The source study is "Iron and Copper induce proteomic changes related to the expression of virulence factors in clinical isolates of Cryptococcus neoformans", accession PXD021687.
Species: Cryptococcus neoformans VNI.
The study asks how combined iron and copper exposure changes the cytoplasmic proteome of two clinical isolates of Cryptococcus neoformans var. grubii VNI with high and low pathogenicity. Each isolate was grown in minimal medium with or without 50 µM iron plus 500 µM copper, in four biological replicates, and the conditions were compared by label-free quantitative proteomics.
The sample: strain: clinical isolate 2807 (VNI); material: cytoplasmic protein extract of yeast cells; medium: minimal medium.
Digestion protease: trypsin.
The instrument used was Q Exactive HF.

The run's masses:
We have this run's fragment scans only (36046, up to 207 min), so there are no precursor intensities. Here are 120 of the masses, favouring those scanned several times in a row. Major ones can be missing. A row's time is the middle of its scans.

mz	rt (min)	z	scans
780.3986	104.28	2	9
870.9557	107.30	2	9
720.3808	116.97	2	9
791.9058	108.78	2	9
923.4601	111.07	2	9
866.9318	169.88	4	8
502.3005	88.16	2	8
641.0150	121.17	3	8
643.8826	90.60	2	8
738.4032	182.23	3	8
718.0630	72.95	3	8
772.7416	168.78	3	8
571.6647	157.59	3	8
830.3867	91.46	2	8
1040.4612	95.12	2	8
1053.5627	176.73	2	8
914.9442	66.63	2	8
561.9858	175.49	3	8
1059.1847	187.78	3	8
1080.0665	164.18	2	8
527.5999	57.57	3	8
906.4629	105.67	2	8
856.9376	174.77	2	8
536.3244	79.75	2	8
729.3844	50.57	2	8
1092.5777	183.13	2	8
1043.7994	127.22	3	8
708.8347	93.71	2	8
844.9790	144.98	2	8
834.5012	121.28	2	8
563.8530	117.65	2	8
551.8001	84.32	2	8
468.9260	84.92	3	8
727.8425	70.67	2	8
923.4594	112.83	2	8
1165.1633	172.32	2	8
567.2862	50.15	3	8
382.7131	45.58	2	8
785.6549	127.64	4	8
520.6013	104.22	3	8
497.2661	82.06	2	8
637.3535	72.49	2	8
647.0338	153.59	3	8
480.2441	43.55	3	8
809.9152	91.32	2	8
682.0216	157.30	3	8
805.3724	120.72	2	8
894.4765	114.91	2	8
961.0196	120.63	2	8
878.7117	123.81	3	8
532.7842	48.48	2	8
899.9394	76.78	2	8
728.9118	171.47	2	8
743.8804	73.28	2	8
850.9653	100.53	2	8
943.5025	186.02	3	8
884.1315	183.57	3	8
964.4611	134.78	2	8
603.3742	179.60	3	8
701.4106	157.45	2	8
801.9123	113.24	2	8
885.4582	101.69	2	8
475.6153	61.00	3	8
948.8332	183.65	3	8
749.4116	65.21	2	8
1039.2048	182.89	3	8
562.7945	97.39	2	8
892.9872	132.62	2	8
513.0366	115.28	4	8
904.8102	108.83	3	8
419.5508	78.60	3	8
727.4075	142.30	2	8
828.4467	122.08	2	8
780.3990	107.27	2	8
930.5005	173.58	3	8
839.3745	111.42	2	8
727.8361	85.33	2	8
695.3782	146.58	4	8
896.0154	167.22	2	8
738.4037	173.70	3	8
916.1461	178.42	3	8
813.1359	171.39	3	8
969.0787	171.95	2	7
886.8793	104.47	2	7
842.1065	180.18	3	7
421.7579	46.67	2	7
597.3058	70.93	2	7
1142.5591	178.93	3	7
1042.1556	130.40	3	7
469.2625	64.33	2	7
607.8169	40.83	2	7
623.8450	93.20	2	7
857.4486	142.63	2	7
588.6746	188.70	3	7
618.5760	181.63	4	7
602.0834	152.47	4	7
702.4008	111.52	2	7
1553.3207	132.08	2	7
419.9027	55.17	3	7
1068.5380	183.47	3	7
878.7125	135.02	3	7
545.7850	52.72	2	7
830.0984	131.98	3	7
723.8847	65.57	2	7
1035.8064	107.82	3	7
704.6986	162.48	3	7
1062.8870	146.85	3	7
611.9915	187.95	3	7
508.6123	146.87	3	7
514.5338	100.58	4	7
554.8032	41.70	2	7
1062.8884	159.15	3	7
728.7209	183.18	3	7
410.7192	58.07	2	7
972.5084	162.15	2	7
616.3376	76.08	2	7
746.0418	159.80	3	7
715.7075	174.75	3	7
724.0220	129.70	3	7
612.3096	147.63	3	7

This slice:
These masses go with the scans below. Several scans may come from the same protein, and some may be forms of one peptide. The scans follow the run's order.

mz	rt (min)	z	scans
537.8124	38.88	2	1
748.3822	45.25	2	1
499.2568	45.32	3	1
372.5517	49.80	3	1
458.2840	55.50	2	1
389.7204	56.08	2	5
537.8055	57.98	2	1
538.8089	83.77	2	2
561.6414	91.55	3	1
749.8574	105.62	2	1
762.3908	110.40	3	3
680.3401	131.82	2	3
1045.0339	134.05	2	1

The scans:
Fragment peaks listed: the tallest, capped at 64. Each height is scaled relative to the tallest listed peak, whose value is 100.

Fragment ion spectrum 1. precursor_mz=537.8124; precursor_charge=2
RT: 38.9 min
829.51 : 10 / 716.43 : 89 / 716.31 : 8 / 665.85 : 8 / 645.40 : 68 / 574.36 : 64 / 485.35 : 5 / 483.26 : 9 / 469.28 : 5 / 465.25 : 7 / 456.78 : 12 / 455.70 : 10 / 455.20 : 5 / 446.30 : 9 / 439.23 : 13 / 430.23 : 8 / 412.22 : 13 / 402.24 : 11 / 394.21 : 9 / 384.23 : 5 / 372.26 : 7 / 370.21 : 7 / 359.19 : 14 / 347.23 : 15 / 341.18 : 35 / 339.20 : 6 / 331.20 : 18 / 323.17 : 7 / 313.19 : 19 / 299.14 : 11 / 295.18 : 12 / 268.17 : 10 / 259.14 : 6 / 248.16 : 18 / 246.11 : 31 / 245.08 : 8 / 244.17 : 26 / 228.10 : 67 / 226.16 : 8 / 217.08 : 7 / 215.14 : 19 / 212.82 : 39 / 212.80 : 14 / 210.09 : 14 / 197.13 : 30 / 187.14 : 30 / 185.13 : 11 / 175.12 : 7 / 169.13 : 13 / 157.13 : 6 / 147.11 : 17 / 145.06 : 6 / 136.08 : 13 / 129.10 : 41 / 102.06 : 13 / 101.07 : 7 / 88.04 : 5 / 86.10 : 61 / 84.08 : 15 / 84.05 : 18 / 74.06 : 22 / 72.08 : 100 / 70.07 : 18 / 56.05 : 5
Best match: GSTIAAGAVVTK
Estimated confidence: 99%
Protein: Maltose O-acetyltransferase (CNAG_05023, J9VIK7)
Peak labels: 72.08: imm. V; 74.06: imm. T; 84.08: imm. K-NH3; 86.10: imm. L/I; 129.10: y1-H2O; 145.06: b2; 147.11: y1; 157.13: internal IA-CO; 185.13: internal IA; 187.14: internal TI-CO; 197.13: internal TI-H2O; 215.14: internal TI; 228.10: b3-H2O; 246.11: b3; 248.16: y2; 313.19: internal IAAG; 331.20: a4; 341.18: b4-H2O; 347.23: y3; 359.19: b4; 402.24: a5; 412.22: b5-H2O; 430.23: b5; 446.30: y4; 456.78: y10-H2O++; 483.26: b6-H2O; 574.36: y6; 645.40: y7; 716.43: y8; 829.51: y9

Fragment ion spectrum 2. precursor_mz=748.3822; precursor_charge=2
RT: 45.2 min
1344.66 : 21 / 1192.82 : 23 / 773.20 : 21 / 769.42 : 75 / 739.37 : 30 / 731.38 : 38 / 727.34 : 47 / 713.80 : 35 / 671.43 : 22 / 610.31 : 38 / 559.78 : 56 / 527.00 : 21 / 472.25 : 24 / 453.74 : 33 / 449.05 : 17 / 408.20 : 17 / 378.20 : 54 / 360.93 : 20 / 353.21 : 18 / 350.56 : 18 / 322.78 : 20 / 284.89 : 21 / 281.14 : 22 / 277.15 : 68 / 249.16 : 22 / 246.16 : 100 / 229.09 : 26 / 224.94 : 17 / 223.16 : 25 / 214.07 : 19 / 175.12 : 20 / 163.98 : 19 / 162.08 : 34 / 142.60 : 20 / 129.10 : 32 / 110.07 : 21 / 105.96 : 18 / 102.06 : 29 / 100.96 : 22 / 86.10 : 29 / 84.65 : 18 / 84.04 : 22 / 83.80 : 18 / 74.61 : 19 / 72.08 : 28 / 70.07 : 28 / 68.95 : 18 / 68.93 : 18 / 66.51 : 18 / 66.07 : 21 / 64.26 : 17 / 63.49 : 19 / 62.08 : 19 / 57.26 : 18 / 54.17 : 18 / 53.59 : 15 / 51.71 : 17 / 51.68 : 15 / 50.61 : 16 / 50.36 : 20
Best match: IYTPDHPISPEAR
Estimated confidence: 99%
Protein: Maltose O-acetyltransferase (CNAG_05023, J9VIK7)
Peak labels: 70.07: imm. P; 84.04: imm. E-H2O; 86.10: imm. L/I; 102.06: imm. E; 110.07: imm. H; 175.12: y1; 246.16: y2; 249.16: a2; 277.15: b2; 378.20: b3; 453.74: y8++; 472.25: y4; 559.78: y10++; 610.31: y11++; 727.34: b6; 739.37: parent-H2O++; 769.42: y7

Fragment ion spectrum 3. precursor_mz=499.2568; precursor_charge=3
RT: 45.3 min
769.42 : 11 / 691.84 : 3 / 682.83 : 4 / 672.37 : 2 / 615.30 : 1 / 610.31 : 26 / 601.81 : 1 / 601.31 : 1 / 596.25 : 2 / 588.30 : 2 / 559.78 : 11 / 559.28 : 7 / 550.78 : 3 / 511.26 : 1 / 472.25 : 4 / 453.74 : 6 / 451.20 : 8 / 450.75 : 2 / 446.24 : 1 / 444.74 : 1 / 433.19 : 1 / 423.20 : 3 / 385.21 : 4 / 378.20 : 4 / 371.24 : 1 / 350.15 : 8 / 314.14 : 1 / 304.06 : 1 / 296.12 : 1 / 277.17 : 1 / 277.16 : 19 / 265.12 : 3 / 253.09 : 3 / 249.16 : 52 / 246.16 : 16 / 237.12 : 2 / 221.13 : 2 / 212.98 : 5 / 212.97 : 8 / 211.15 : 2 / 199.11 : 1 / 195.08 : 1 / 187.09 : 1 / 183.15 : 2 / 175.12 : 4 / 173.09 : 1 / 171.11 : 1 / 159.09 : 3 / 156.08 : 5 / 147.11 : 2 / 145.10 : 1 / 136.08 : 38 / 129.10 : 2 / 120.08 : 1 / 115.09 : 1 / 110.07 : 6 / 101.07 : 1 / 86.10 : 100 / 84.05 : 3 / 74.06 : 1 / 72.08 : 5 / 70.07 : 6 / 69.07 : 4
The same neutral mass as scan 2, at another charge and at about the same time. Shared peaks include scan 2's b3, y1, y2, y4, y7, y8++, y10++ and y11++.
Best match: IYTPDHPISPEAR
Estimated confidence: 99%
Protein: Maltose O-acetyltransferase (CNAG_05023, J9VIK7)
Peak labels: 70.07: imm. P; 74.06: imm. T; 84.05: imm. E-H2O; 86.10: imm. L/I; 110.07: imm. H; 136.08: imm. Y; 171.11: internal TP-CO; 175.12: y1; 183.15: internal PI-CO; 199.11: internal TP; 211.15: internal PI; 237.12: internal YT-CO; 246.16: y2; 249.16: a2; 253.09: internal DH; 265.12: internal YT; 277.16: b2; 296.12: internal TPD-H2O; 314.14: internal TPD; 350.15: internal PDH; 378.20: b3; 385.21: y7++; 444.74: y8-H2O++; 451.20: internal TPDH; 453.74: y8++; 472.25: y4; 511.26: y9++; 550.78: y10-H2O++; 559.28: y5; 559.78: y10++; 601.31: y11-H2O++; 601.81: y11-H2O++ isotope; 610.31: y11++; 672.37: y6; 682.83: y12-H2O++; 691.84: y12++; 769.42: y7

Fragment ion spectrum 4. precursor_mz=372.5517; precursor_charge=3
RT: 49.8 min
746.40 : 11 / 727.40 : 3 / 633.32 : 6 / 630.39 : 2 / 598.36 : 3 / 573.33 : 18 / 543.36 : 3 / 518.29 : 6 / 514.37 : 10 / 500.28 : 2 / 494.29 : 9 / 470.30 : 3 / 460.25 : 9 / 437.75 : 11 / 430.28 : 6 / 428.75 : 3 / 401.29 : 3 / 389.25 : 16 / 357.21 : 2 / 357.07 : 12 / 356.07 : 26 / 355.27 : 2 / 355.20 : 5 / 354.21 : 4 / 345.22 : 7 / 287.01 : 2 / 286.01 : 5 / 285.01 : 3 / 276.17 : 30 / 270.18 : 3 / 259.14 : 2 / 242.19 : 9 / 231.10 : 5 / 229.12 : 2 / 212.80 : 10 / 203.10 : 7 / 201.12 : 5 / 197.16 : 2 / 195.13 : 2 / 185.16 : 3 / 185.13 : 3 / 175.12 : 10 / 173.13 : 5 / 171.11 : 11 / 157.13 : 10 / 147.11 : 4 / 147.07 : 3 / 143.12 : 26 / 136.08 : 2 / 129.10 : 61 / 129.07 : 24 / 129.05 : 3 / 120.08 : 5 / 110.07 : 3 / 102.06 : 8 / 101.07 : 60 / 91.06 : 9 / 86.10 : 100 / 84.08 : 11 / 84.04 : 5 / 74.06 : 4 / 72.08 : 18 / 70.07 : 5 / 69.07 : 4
Best match: GAIKLDEITR
Estimated confidence: 99%
Protein: Maltose O-acetyltransferase (CNAG_05023, J9VIK7)
Peak labels: 74.06: imm. T; 84.04: imm. E-H2O; 84.08: imm. K-NH3; 86.10: imm. L/I; 101.07: a2; 102.06: imm. E; 129.07: b2; 157.13: internal AI-CO; 175.12: y1; 185.13: internal AI; 195.13: y3++; 201.12: internal LD-CO; 229.12: internal LD; 242.19: internal IK; 259.14: y2-NH3; 276.17: y2; 355.20: b7-H2O++; 355.27: internal IKL; 357.21: internal KLD; 389.25: y3; 428.75: y7-H2O++; 437.75: y7++; 470.30: internal IKLD; 494.29: y8++; 500.28: y4-H2O; 518.29: y4; 598.36: b6; 633.32: y5; 727.40: b7; 746.40: y6

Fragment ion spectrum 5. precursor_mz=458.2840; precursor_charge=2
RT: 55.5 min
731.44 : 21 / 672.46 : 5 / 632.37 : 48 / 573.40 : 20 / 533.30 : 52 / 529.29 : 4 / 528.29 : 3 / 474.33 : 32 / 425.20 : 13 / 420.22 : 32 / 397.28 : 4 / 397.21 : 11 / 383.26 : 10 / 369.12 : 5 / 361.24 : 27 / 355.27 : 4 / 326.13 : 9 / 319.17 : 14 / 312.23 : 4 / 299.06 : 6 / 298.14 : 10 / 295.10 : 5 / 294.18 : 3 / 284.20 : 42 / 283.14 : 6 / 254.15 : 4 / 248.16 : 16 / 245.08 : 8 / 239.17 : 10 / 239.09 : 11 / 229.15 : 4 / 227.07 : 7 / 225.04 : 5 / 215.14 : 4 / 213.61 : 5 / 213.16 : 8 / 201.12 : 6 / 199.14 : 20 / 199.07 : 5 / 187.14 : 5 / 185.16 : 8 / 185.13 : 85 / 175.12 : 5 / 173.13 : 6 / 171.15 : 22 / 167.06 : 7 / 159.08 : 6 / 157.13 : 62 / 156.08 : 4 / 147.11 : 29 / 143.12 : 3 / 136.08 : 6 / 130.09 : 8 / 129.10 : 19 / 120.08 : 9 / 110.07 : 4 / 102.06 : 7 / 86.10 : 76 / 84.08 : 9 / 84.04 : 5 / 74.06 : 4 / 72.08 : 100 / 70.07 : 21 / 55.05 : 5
Best match: ALVVLTGSR
Estimated confidence: 99%
Protein: P-type Ca(2+) transporter (CNAG_05592, J9W462)
Peak labels: 72.08: imm. V; 74.06: imm. T; 86.10: imm. L/I; 157.13: a2; 159.08: internal TG; 171.15: internal VV-CO; 175.12: y1; 185.13: b2; 185.16: internal LV-CO; 187.14: internal LT-CO; 199.14: internal VV; 213.16: internal LV; 215.14: internal LT; 284.20: b3; 312.23: internal LVV; 319.17: y3; 355.27: a4; 383.26: b4; 420.22: y4; 533.30: y5; 632.37: y6; 731.44: y7

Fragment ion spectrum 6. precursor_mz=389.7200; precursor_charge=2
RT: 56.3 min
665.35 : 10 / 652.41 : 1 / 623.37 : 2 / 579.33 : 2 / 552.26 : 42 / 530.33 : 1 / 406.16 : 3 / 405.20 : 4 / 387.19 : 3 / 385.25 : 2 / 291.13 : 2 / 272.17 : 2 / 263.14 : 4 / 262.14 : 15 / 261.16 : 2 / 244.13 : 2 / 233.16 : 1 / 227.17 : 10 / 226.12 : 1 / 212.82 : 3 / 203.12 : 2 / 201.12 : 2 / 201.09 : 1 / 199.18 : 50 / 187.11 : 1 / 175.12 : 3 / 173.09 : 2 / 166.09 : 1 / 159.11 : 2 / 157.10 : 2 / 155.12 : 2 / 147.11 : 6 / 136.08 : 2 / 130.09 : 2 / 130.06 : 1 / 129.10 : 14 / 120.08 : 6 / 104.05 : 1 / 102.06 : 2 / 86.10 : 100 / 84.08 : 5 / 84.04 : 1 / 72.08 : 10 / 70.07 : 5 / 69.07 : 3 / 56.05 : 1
Best match: no reliable match

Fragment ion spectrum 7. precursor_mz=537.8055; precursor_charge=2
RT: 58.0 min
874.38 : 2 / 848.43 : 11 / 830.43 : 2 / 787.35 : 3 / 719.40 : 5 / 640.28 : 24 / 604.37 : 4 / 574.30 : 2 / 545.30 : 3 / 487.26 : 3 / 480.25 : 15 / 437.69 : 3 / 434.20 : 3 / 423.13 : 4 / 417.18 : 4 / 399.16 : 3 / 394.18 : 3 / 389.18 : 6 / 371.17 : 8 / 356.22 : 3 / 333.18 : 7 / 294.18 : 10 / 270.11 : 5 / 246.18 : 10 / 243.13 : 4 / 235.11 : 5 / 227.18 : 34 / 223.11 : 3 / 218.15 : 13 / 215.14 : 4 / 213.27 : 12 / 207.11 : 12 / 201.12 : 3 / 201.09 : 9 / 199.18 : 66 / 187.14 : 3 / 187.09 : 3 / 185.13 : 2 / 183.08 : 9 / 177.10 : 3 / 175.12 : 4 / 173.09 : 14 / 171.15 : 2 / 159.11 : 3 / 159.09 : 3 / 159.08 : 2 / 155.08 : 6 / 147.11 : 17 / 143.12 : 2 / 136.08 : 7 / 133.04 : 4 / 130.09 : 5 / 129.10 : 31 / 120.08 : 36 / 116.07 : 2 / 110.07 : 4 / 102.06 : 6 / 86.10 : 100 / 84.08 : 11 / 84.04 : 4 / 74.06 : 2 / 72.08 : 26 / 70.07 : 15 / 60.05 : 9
Best match: ILEDGTTVKV
Estimated confidence: 90%
Protein: Maltose O-acetyltransferase (CNAG_05023, J9VIK7)
Peak labels: 72.08: imm. V; 74.06: imm. T; 84.04: imm. E-H2O; 84.08: imm. K-NH3; 86.10: imm. L/I; 102.06: imm. E; 159.08: internal GT; 199.18: a2; 201.12: internal TV; 215.14: internal LE-CO; 227.18: b2; 243.13: internal LE; 246.18: y2; 356.22: b3; 604.37: y6; 719.40: y7; 830.43: y8-H2O; 848.43: y8
Further peaks fit a co-eluting peptide: EASFC(+57.02)FDAK [z=2] - 147.11: y1; 201.09: b2; 218.15: y2; 333.18: y3; 480.25: y4; 640.28: y5; 787.35: y6; 874.38: y7

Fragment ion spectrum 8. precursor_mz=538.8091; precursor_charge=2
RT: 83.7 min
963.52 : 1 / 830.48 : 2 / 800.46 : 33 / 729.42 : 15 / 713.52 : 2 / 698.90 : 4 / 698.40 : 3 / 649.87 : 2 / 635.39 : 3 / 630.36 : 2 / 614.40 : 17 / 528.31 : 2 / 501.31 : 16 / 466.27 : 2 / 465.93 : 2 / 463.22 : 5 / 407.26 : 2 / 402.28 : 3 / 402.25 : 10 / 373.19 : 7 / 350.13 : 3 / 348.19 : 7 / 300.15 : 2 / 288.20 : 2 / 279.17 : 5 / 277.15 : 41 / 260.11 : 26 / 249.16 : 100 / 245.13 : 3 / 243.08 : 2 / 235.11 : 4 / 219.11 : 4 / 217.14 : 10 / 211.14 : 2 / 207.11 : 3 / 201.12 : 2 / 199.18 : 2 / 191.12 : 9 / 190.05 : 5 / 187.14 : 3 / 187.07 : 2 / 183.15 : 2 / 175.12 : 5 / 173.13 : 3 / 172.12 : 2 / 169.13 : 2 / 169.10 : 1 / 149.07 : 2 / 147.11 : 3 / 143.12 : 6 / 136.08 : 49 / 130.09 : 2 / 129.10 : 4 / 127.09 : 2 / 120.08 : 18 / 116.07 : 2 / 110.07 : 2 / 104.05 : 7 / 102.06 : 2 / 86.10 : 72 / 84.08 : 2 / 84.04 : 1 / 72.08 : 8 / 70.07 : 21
Best match: LYADLVNLR
Estimated confidence: 99%
Protein: Maltose O-acetyltransferase (CNAG_01489, J9W0V7)
Peak labels: 72.08: imm. V; 86.10: imm. L/I; 136.08: imm. Y; 175.12: y1; 187.07: internal AD; 207.11: internal YA-CO; 235.11: internal YA; 249.16: a2; 277.15: b2; 288.20: y2; 300.15: internal ADL; 348.19: b3; 350.13: internal YAD; 402.25: y3; 463.22: b4; 501.31: y4; 614.40: y5; 729.42: y6; 800.46: y7; 963.52: y8

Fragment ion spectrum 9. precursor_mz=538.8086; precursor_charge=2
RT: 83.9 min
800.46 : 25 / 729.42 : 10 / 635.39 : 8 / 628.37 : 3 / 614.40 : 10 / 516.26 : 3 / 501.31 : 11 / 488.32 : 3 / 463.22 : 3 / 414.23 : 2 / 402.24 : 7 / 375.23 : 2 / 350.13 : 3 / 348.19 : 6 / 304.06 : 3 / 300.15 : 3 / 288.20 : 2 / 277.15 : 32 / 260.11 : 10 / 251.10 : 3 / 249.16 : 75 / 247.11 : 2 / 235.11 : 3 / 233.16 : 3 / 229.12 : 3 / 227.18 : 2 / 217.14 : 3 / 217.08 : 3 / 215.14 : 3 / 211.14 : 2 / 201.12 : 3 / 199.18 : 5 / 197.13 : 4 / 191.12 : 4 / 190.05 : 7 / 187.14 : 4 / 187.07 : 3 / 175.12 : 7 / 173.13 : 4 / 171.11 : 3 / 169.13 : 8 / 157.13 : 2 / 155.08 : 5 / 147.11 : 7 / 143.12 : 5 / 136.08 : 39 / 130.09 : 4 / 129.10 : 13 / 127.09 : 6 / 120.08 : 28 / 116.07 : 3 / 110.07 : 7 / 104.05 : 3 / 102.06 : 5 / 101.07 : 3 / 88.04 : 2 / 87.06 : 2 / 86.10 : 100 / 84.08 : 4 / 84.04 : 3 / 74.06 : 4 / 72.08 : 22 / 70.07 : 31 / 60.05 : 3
The same precursor as scan 8 and at about the same time. Shared peaks include that scan's b4, y1, y2, y3, y4, y5, y6 and y7.
Best match: LYADLVNLR
Estimated confidence: 99%
Protein: Maltose O-acetyltransferase (CNAG_01489, J9W0V7)
Peak labels: 72.08: imm. V; 86.10: imm. L/I; 87.06: imm. N; 88.04: imm. D; 136.08: imm. Y; 175.12: y1; 187.07: internal AD; 201.12: internal DL-CO; 229.12: internal DL; 235.11: internal YA; 249.16: a2; 277.15: b2; 288.20: y2; 300.15: internal ADL; 348.19: b3; 350.13: internal YAD; 402.24: y3; 463.22: b4; 501.31: y4; 614.40: y5; 729.42: y6; 800.46: y7

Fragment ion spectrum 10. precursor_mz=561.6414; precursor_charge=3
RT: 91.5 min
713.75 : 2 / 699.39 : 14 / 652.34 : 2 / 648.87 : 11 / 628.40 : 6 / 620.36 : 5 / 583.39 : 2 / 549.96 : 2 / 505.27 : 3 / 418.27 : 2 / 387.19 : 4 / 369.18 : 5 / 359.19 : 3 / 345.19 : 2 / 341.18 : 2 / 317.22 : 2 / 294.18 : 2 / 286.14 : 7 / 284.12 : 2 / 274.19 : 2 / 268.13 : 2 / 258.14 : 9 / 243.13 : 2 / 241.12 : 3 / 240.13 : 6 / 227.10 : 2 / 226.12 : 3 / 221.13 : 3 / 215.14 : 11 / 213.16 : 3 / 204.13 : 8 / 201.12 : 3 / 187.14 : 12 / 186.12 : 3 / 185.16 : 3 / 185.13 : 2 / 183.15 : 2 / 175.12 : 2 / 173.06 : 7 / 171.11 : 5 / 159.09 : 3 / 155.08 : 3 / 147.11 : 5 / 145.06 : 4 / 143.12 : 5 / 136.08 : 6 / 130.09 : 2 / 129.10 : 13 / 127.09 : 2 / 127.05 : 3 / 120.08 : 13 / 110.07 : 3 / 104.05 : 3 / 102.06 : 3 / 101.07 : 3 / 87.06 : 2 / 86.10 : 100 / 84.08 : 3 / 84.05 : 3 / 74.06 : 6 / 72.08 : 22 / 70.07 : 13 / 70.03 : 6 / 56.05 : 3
Best match: N(+0.98)GLTGPEWAKPITIGK
Estimated confidence: 98%
Protein: Maltose O-acetyltransferase (CNAG_01489, J9W0V7)
Peak labels: 70.07: imm. P; 74.06: y1++; 84.05: imm. E-H2O; 84.08: imm. K-NH3; 86.10: imm. L/I; 102.06: imm. E; 127.09: internal GP-CO; 129.10: y1-H2O; 130.09: y1-NH3; 143.12: internal GL-CO; 145.06: a2; 147.11: y1; 155.08: internal GP; 159.09: imm. W; 171.11: internal GL; 173.06: b2; 186.12: y2-H2O; 187.14: internal LT-CO; 201.12: y4-NH3++; 204.13: y2; 215.14: internal LT; 227.10: internal PE; 258.14: a3; 268.13: b3-H2O; 284.12: internal GPE; 286.14: b3; 317.22: y3; 359.19: a4; 369.18: b4-H2O; 387.19: b4; 418.27: y4; 620.36: y11++; 628.40: y6; 648.87: y12++; 699.39: y13++

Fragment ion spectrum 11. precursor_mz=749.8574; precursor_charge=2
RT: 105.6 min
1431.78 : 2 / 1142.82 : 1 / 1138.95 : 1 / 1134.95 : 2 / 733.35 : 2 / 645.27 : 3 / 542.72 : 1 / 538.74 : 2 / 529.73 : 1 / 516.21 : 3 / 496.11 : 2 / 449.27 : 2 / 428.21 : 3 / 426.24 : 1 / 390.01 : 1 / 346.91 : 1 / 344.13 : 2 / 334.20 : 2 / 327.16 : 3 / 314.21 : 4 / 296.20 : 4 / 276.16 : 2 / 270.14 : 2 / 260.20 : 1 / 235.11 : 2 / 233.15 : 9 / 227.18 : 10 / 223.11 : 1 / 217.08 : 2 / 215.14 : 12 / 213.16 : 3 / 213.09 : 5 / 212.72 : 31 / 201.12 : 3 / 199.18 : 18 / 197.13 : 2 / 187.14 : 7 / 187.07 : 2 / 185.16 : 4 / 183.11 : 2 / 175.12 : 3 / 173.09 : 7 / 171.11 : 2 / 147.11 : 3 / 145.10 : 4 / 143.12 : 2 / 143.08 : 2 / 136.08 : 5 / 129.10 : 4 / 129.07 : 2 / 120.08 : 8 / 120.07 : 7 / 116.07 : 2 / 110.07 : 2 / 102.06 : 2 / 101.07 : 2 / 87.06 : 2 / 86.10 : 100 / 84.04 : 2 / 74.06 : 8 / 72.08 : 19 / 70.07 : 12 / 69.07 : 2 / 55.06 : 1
Best match: no reliable match

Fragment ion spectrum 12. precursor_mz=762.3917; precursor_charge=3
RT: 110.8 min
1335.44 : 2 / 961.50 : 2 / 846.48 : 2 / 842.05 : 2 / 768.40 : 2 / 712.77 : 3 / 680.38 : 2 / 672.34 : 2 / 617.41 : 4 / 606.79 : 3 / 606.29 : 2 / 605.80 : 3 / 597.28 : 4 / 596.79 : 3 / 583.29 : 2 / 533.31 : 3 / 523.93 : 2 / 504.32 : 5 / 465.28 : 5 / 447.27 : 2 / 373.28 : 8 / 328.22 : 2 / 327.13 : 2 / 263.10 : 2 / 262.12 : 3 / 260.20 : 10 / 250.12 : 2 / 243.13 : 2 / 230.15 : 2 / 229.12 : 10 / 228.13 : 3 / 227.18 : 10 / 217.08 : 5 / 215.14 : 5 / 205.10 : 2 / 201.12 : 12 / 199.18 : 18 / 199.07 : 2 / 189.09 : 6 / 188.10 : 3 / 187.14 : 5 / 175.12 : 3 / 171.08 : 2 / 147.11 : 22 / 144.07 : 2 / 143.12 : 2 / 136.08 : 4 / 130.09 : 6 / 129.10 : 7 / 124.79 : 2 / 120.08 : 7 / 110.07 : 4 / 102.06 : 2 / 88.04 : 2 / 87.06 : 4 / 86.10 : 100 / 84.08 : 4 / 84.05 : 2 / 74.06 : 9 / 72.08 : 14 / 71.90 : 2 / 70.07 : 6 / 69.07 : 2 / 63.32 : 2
Best match: unknown

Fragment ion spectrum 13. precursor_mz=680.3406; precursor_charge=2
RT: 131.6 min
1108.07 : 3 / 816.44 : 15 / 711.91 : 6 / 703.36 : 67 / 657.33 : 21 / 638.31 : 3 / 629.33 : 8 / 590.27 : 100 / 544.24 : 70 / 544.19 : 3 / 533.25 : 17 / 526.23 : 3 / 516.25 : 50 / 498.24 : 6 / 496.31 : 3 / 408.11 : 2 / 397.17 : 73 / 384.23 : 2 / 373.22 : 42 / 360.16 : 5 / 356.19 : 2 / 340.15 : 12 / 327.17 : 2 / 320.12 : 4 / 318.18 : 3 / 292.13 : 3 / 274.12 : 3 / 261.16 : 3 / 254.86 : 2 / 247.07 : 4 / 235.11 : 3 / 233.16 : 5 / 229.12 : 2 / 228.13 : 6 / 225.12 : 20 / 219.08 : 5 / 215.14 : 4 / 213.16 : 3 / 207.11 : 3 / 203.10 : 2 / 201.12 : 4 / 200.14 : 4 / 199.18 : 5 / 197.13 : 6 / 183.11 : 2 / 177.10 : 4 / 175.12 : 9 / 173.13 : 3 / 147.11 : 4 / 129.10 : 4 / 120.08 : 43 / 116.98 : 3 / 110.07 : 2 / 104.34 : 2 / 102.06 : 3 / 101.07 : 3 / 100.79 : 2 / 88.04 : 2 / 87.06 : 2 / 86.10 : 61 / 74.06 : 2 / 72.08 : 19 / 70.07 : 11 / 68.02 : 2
Best match: M(+15.99)KHMLDASSPVK
Estimated confidence: 45%
Competing matches: MKHM(+15.99)LDASSPVK (25%)
The peaks do not settle the modification site.
Protein: C2H2-type domain-containing protein (CNAG_00998, J9VRA1), if the peptide is right
Peak labels (best match): 70.07: imm. P; 72.08: imm. V; 86.10: imm. L/I; 88.04: imm. D; 110.07: imm. H; 129.10: y1-H2O; 147.11: y1; 360.16: internal MLD; 516.25: a4; 526.23: b4-H2O; 544.24: b4; 629.33: a5; 657.33: b5; 703.36: y7; 816.44: y8

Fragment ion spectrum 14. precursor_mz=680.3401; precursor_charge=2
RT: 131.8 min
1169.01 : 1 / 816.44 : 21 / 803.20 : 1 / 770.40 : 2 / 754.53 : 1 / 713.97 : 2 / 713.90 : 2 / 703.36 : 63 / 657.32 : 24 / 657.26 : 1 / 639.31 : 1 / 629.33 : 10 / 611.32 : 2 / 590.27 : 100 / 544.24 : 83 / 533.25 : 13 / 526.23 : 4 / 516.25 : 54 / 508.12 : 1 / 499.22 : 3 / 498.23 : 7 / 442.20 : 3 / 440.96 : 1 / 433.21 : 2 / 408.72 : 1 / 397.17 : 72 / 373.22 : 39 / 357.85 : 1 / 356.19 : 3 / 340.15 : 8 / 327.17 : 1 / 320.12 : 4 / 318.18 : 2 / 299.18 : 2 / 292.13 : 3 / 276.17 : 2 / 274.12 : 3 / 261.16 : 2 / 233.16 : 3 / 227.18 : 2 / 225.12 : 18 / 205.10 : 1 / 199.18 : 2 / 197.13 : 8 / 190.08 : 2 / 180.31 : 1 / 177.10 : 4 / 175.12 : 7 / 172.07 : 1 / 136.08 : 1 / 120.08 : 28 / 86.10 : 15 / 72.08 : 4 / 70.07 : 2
Best match: M(+15.99)KHMLDASSPVK
Estimated confidence: 40%
Competing matches: MKHM(+15.99)LDASSPVK (15%)
The peaks do not settle the modification site.
Protein: C2H2-type domain-containing protein (CNAG_00998, J9VRA1), if the peptide is right
Peak labels (best match): 70.07: imm. P; 72.08: imm. V; 86.10: imm. L/I; 408.72: y8++; 639.31: b5-H2O; 657.32: b5; 703.36: y7; 816.44: y8

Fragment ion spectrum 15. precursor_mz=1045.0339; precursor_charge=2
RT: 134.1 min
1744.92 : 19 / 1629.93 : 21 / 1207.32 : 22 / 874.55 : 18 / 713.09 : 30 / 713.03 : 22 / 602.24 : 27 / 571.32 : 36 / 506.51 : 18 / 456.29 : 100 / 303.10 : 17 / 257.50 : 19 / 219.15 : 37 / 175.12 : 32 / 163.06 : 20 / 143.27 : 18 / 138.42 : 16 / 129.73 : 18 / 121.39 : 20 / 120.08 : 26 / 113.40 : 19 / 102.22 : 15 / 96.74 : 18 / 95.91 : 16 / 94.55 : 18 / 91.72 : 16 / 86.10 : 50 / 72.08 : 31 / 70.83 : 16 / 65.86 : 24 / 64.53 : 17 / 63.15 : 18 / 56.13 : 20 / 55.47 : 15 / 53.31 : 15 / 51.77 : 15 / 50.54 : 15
Best match: LGSDNDLFNSGLATLDPLAR
Estimated confidence: 60%
Protein: P-type Ca(2+) transporter (CNAG_05592, J9W462), if the peptide is right
Peak labels: 86.10: imm. L/I; 120.08: imm. F; 175.12: y1; 456.29: y4; 571.32: y5; 602.24: b6

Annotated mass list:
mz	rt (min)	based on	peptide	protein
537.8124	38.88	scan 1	GSTIAAGAVVTK	Maltose O-acetyltransferase (J9VIK7)
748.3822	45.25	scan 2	IYTPDHPISPEAR	Maltose O-acetyltransferase (J9VIK7)
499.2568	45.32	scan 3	IYTPDHPISPEAR	Maltose O-acetyltransferase (J9VIK7)
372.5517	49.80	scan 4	GAIKLDEITR	Maltose O-acetyltransferase (J9VIK7)
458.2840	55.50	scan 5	ALVVLTGSR	P-type Ca(2+) transporter (J9W462)
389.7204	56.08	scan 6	unknown	-
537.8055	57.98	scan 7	ILEDGTTVKV	Maltose O-acetyltransferase (J9VIK7)
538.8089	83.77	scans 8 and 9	LYADLVNLR	Maltose O-acetyltransferase (J9W0V7)
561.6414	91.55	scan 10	N(+0.98)GLTGPEWAKPITIGK	Maltose O-acetyltransferase (J9W0V7)
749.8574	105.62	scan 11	unknown	-
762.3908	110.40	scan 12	unknown	-
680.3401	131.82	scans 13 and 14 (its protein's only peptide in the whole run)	M(+15.99)KHMLDASSPVK (only a guess)	C2H2-type domain-containing protein (J9VRA1), if the peptide is right (rests on one peptide)
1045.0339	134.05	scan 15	LGSDNDLFNSGLATLDPLAR (uncertain)	P-type Ca(2+) transporter (J9W462), if the peptide is right

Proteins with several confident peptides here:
- Scans 1, 2, 3, 4 and 7: 4 peptides of Maltose O-acetyltransferase (CNAG_05023, J9VIK7). These scans cover residues 49-58, 127-139, 174-185 and 204-213 of its 213 residues.
- Scans 8, 9 and 10: 2 peptides of Maltose O-acetyltransferase (CNAG_01489, J9W0V7). These scans cover residues 67-75 and 143-158 of its 216 residues.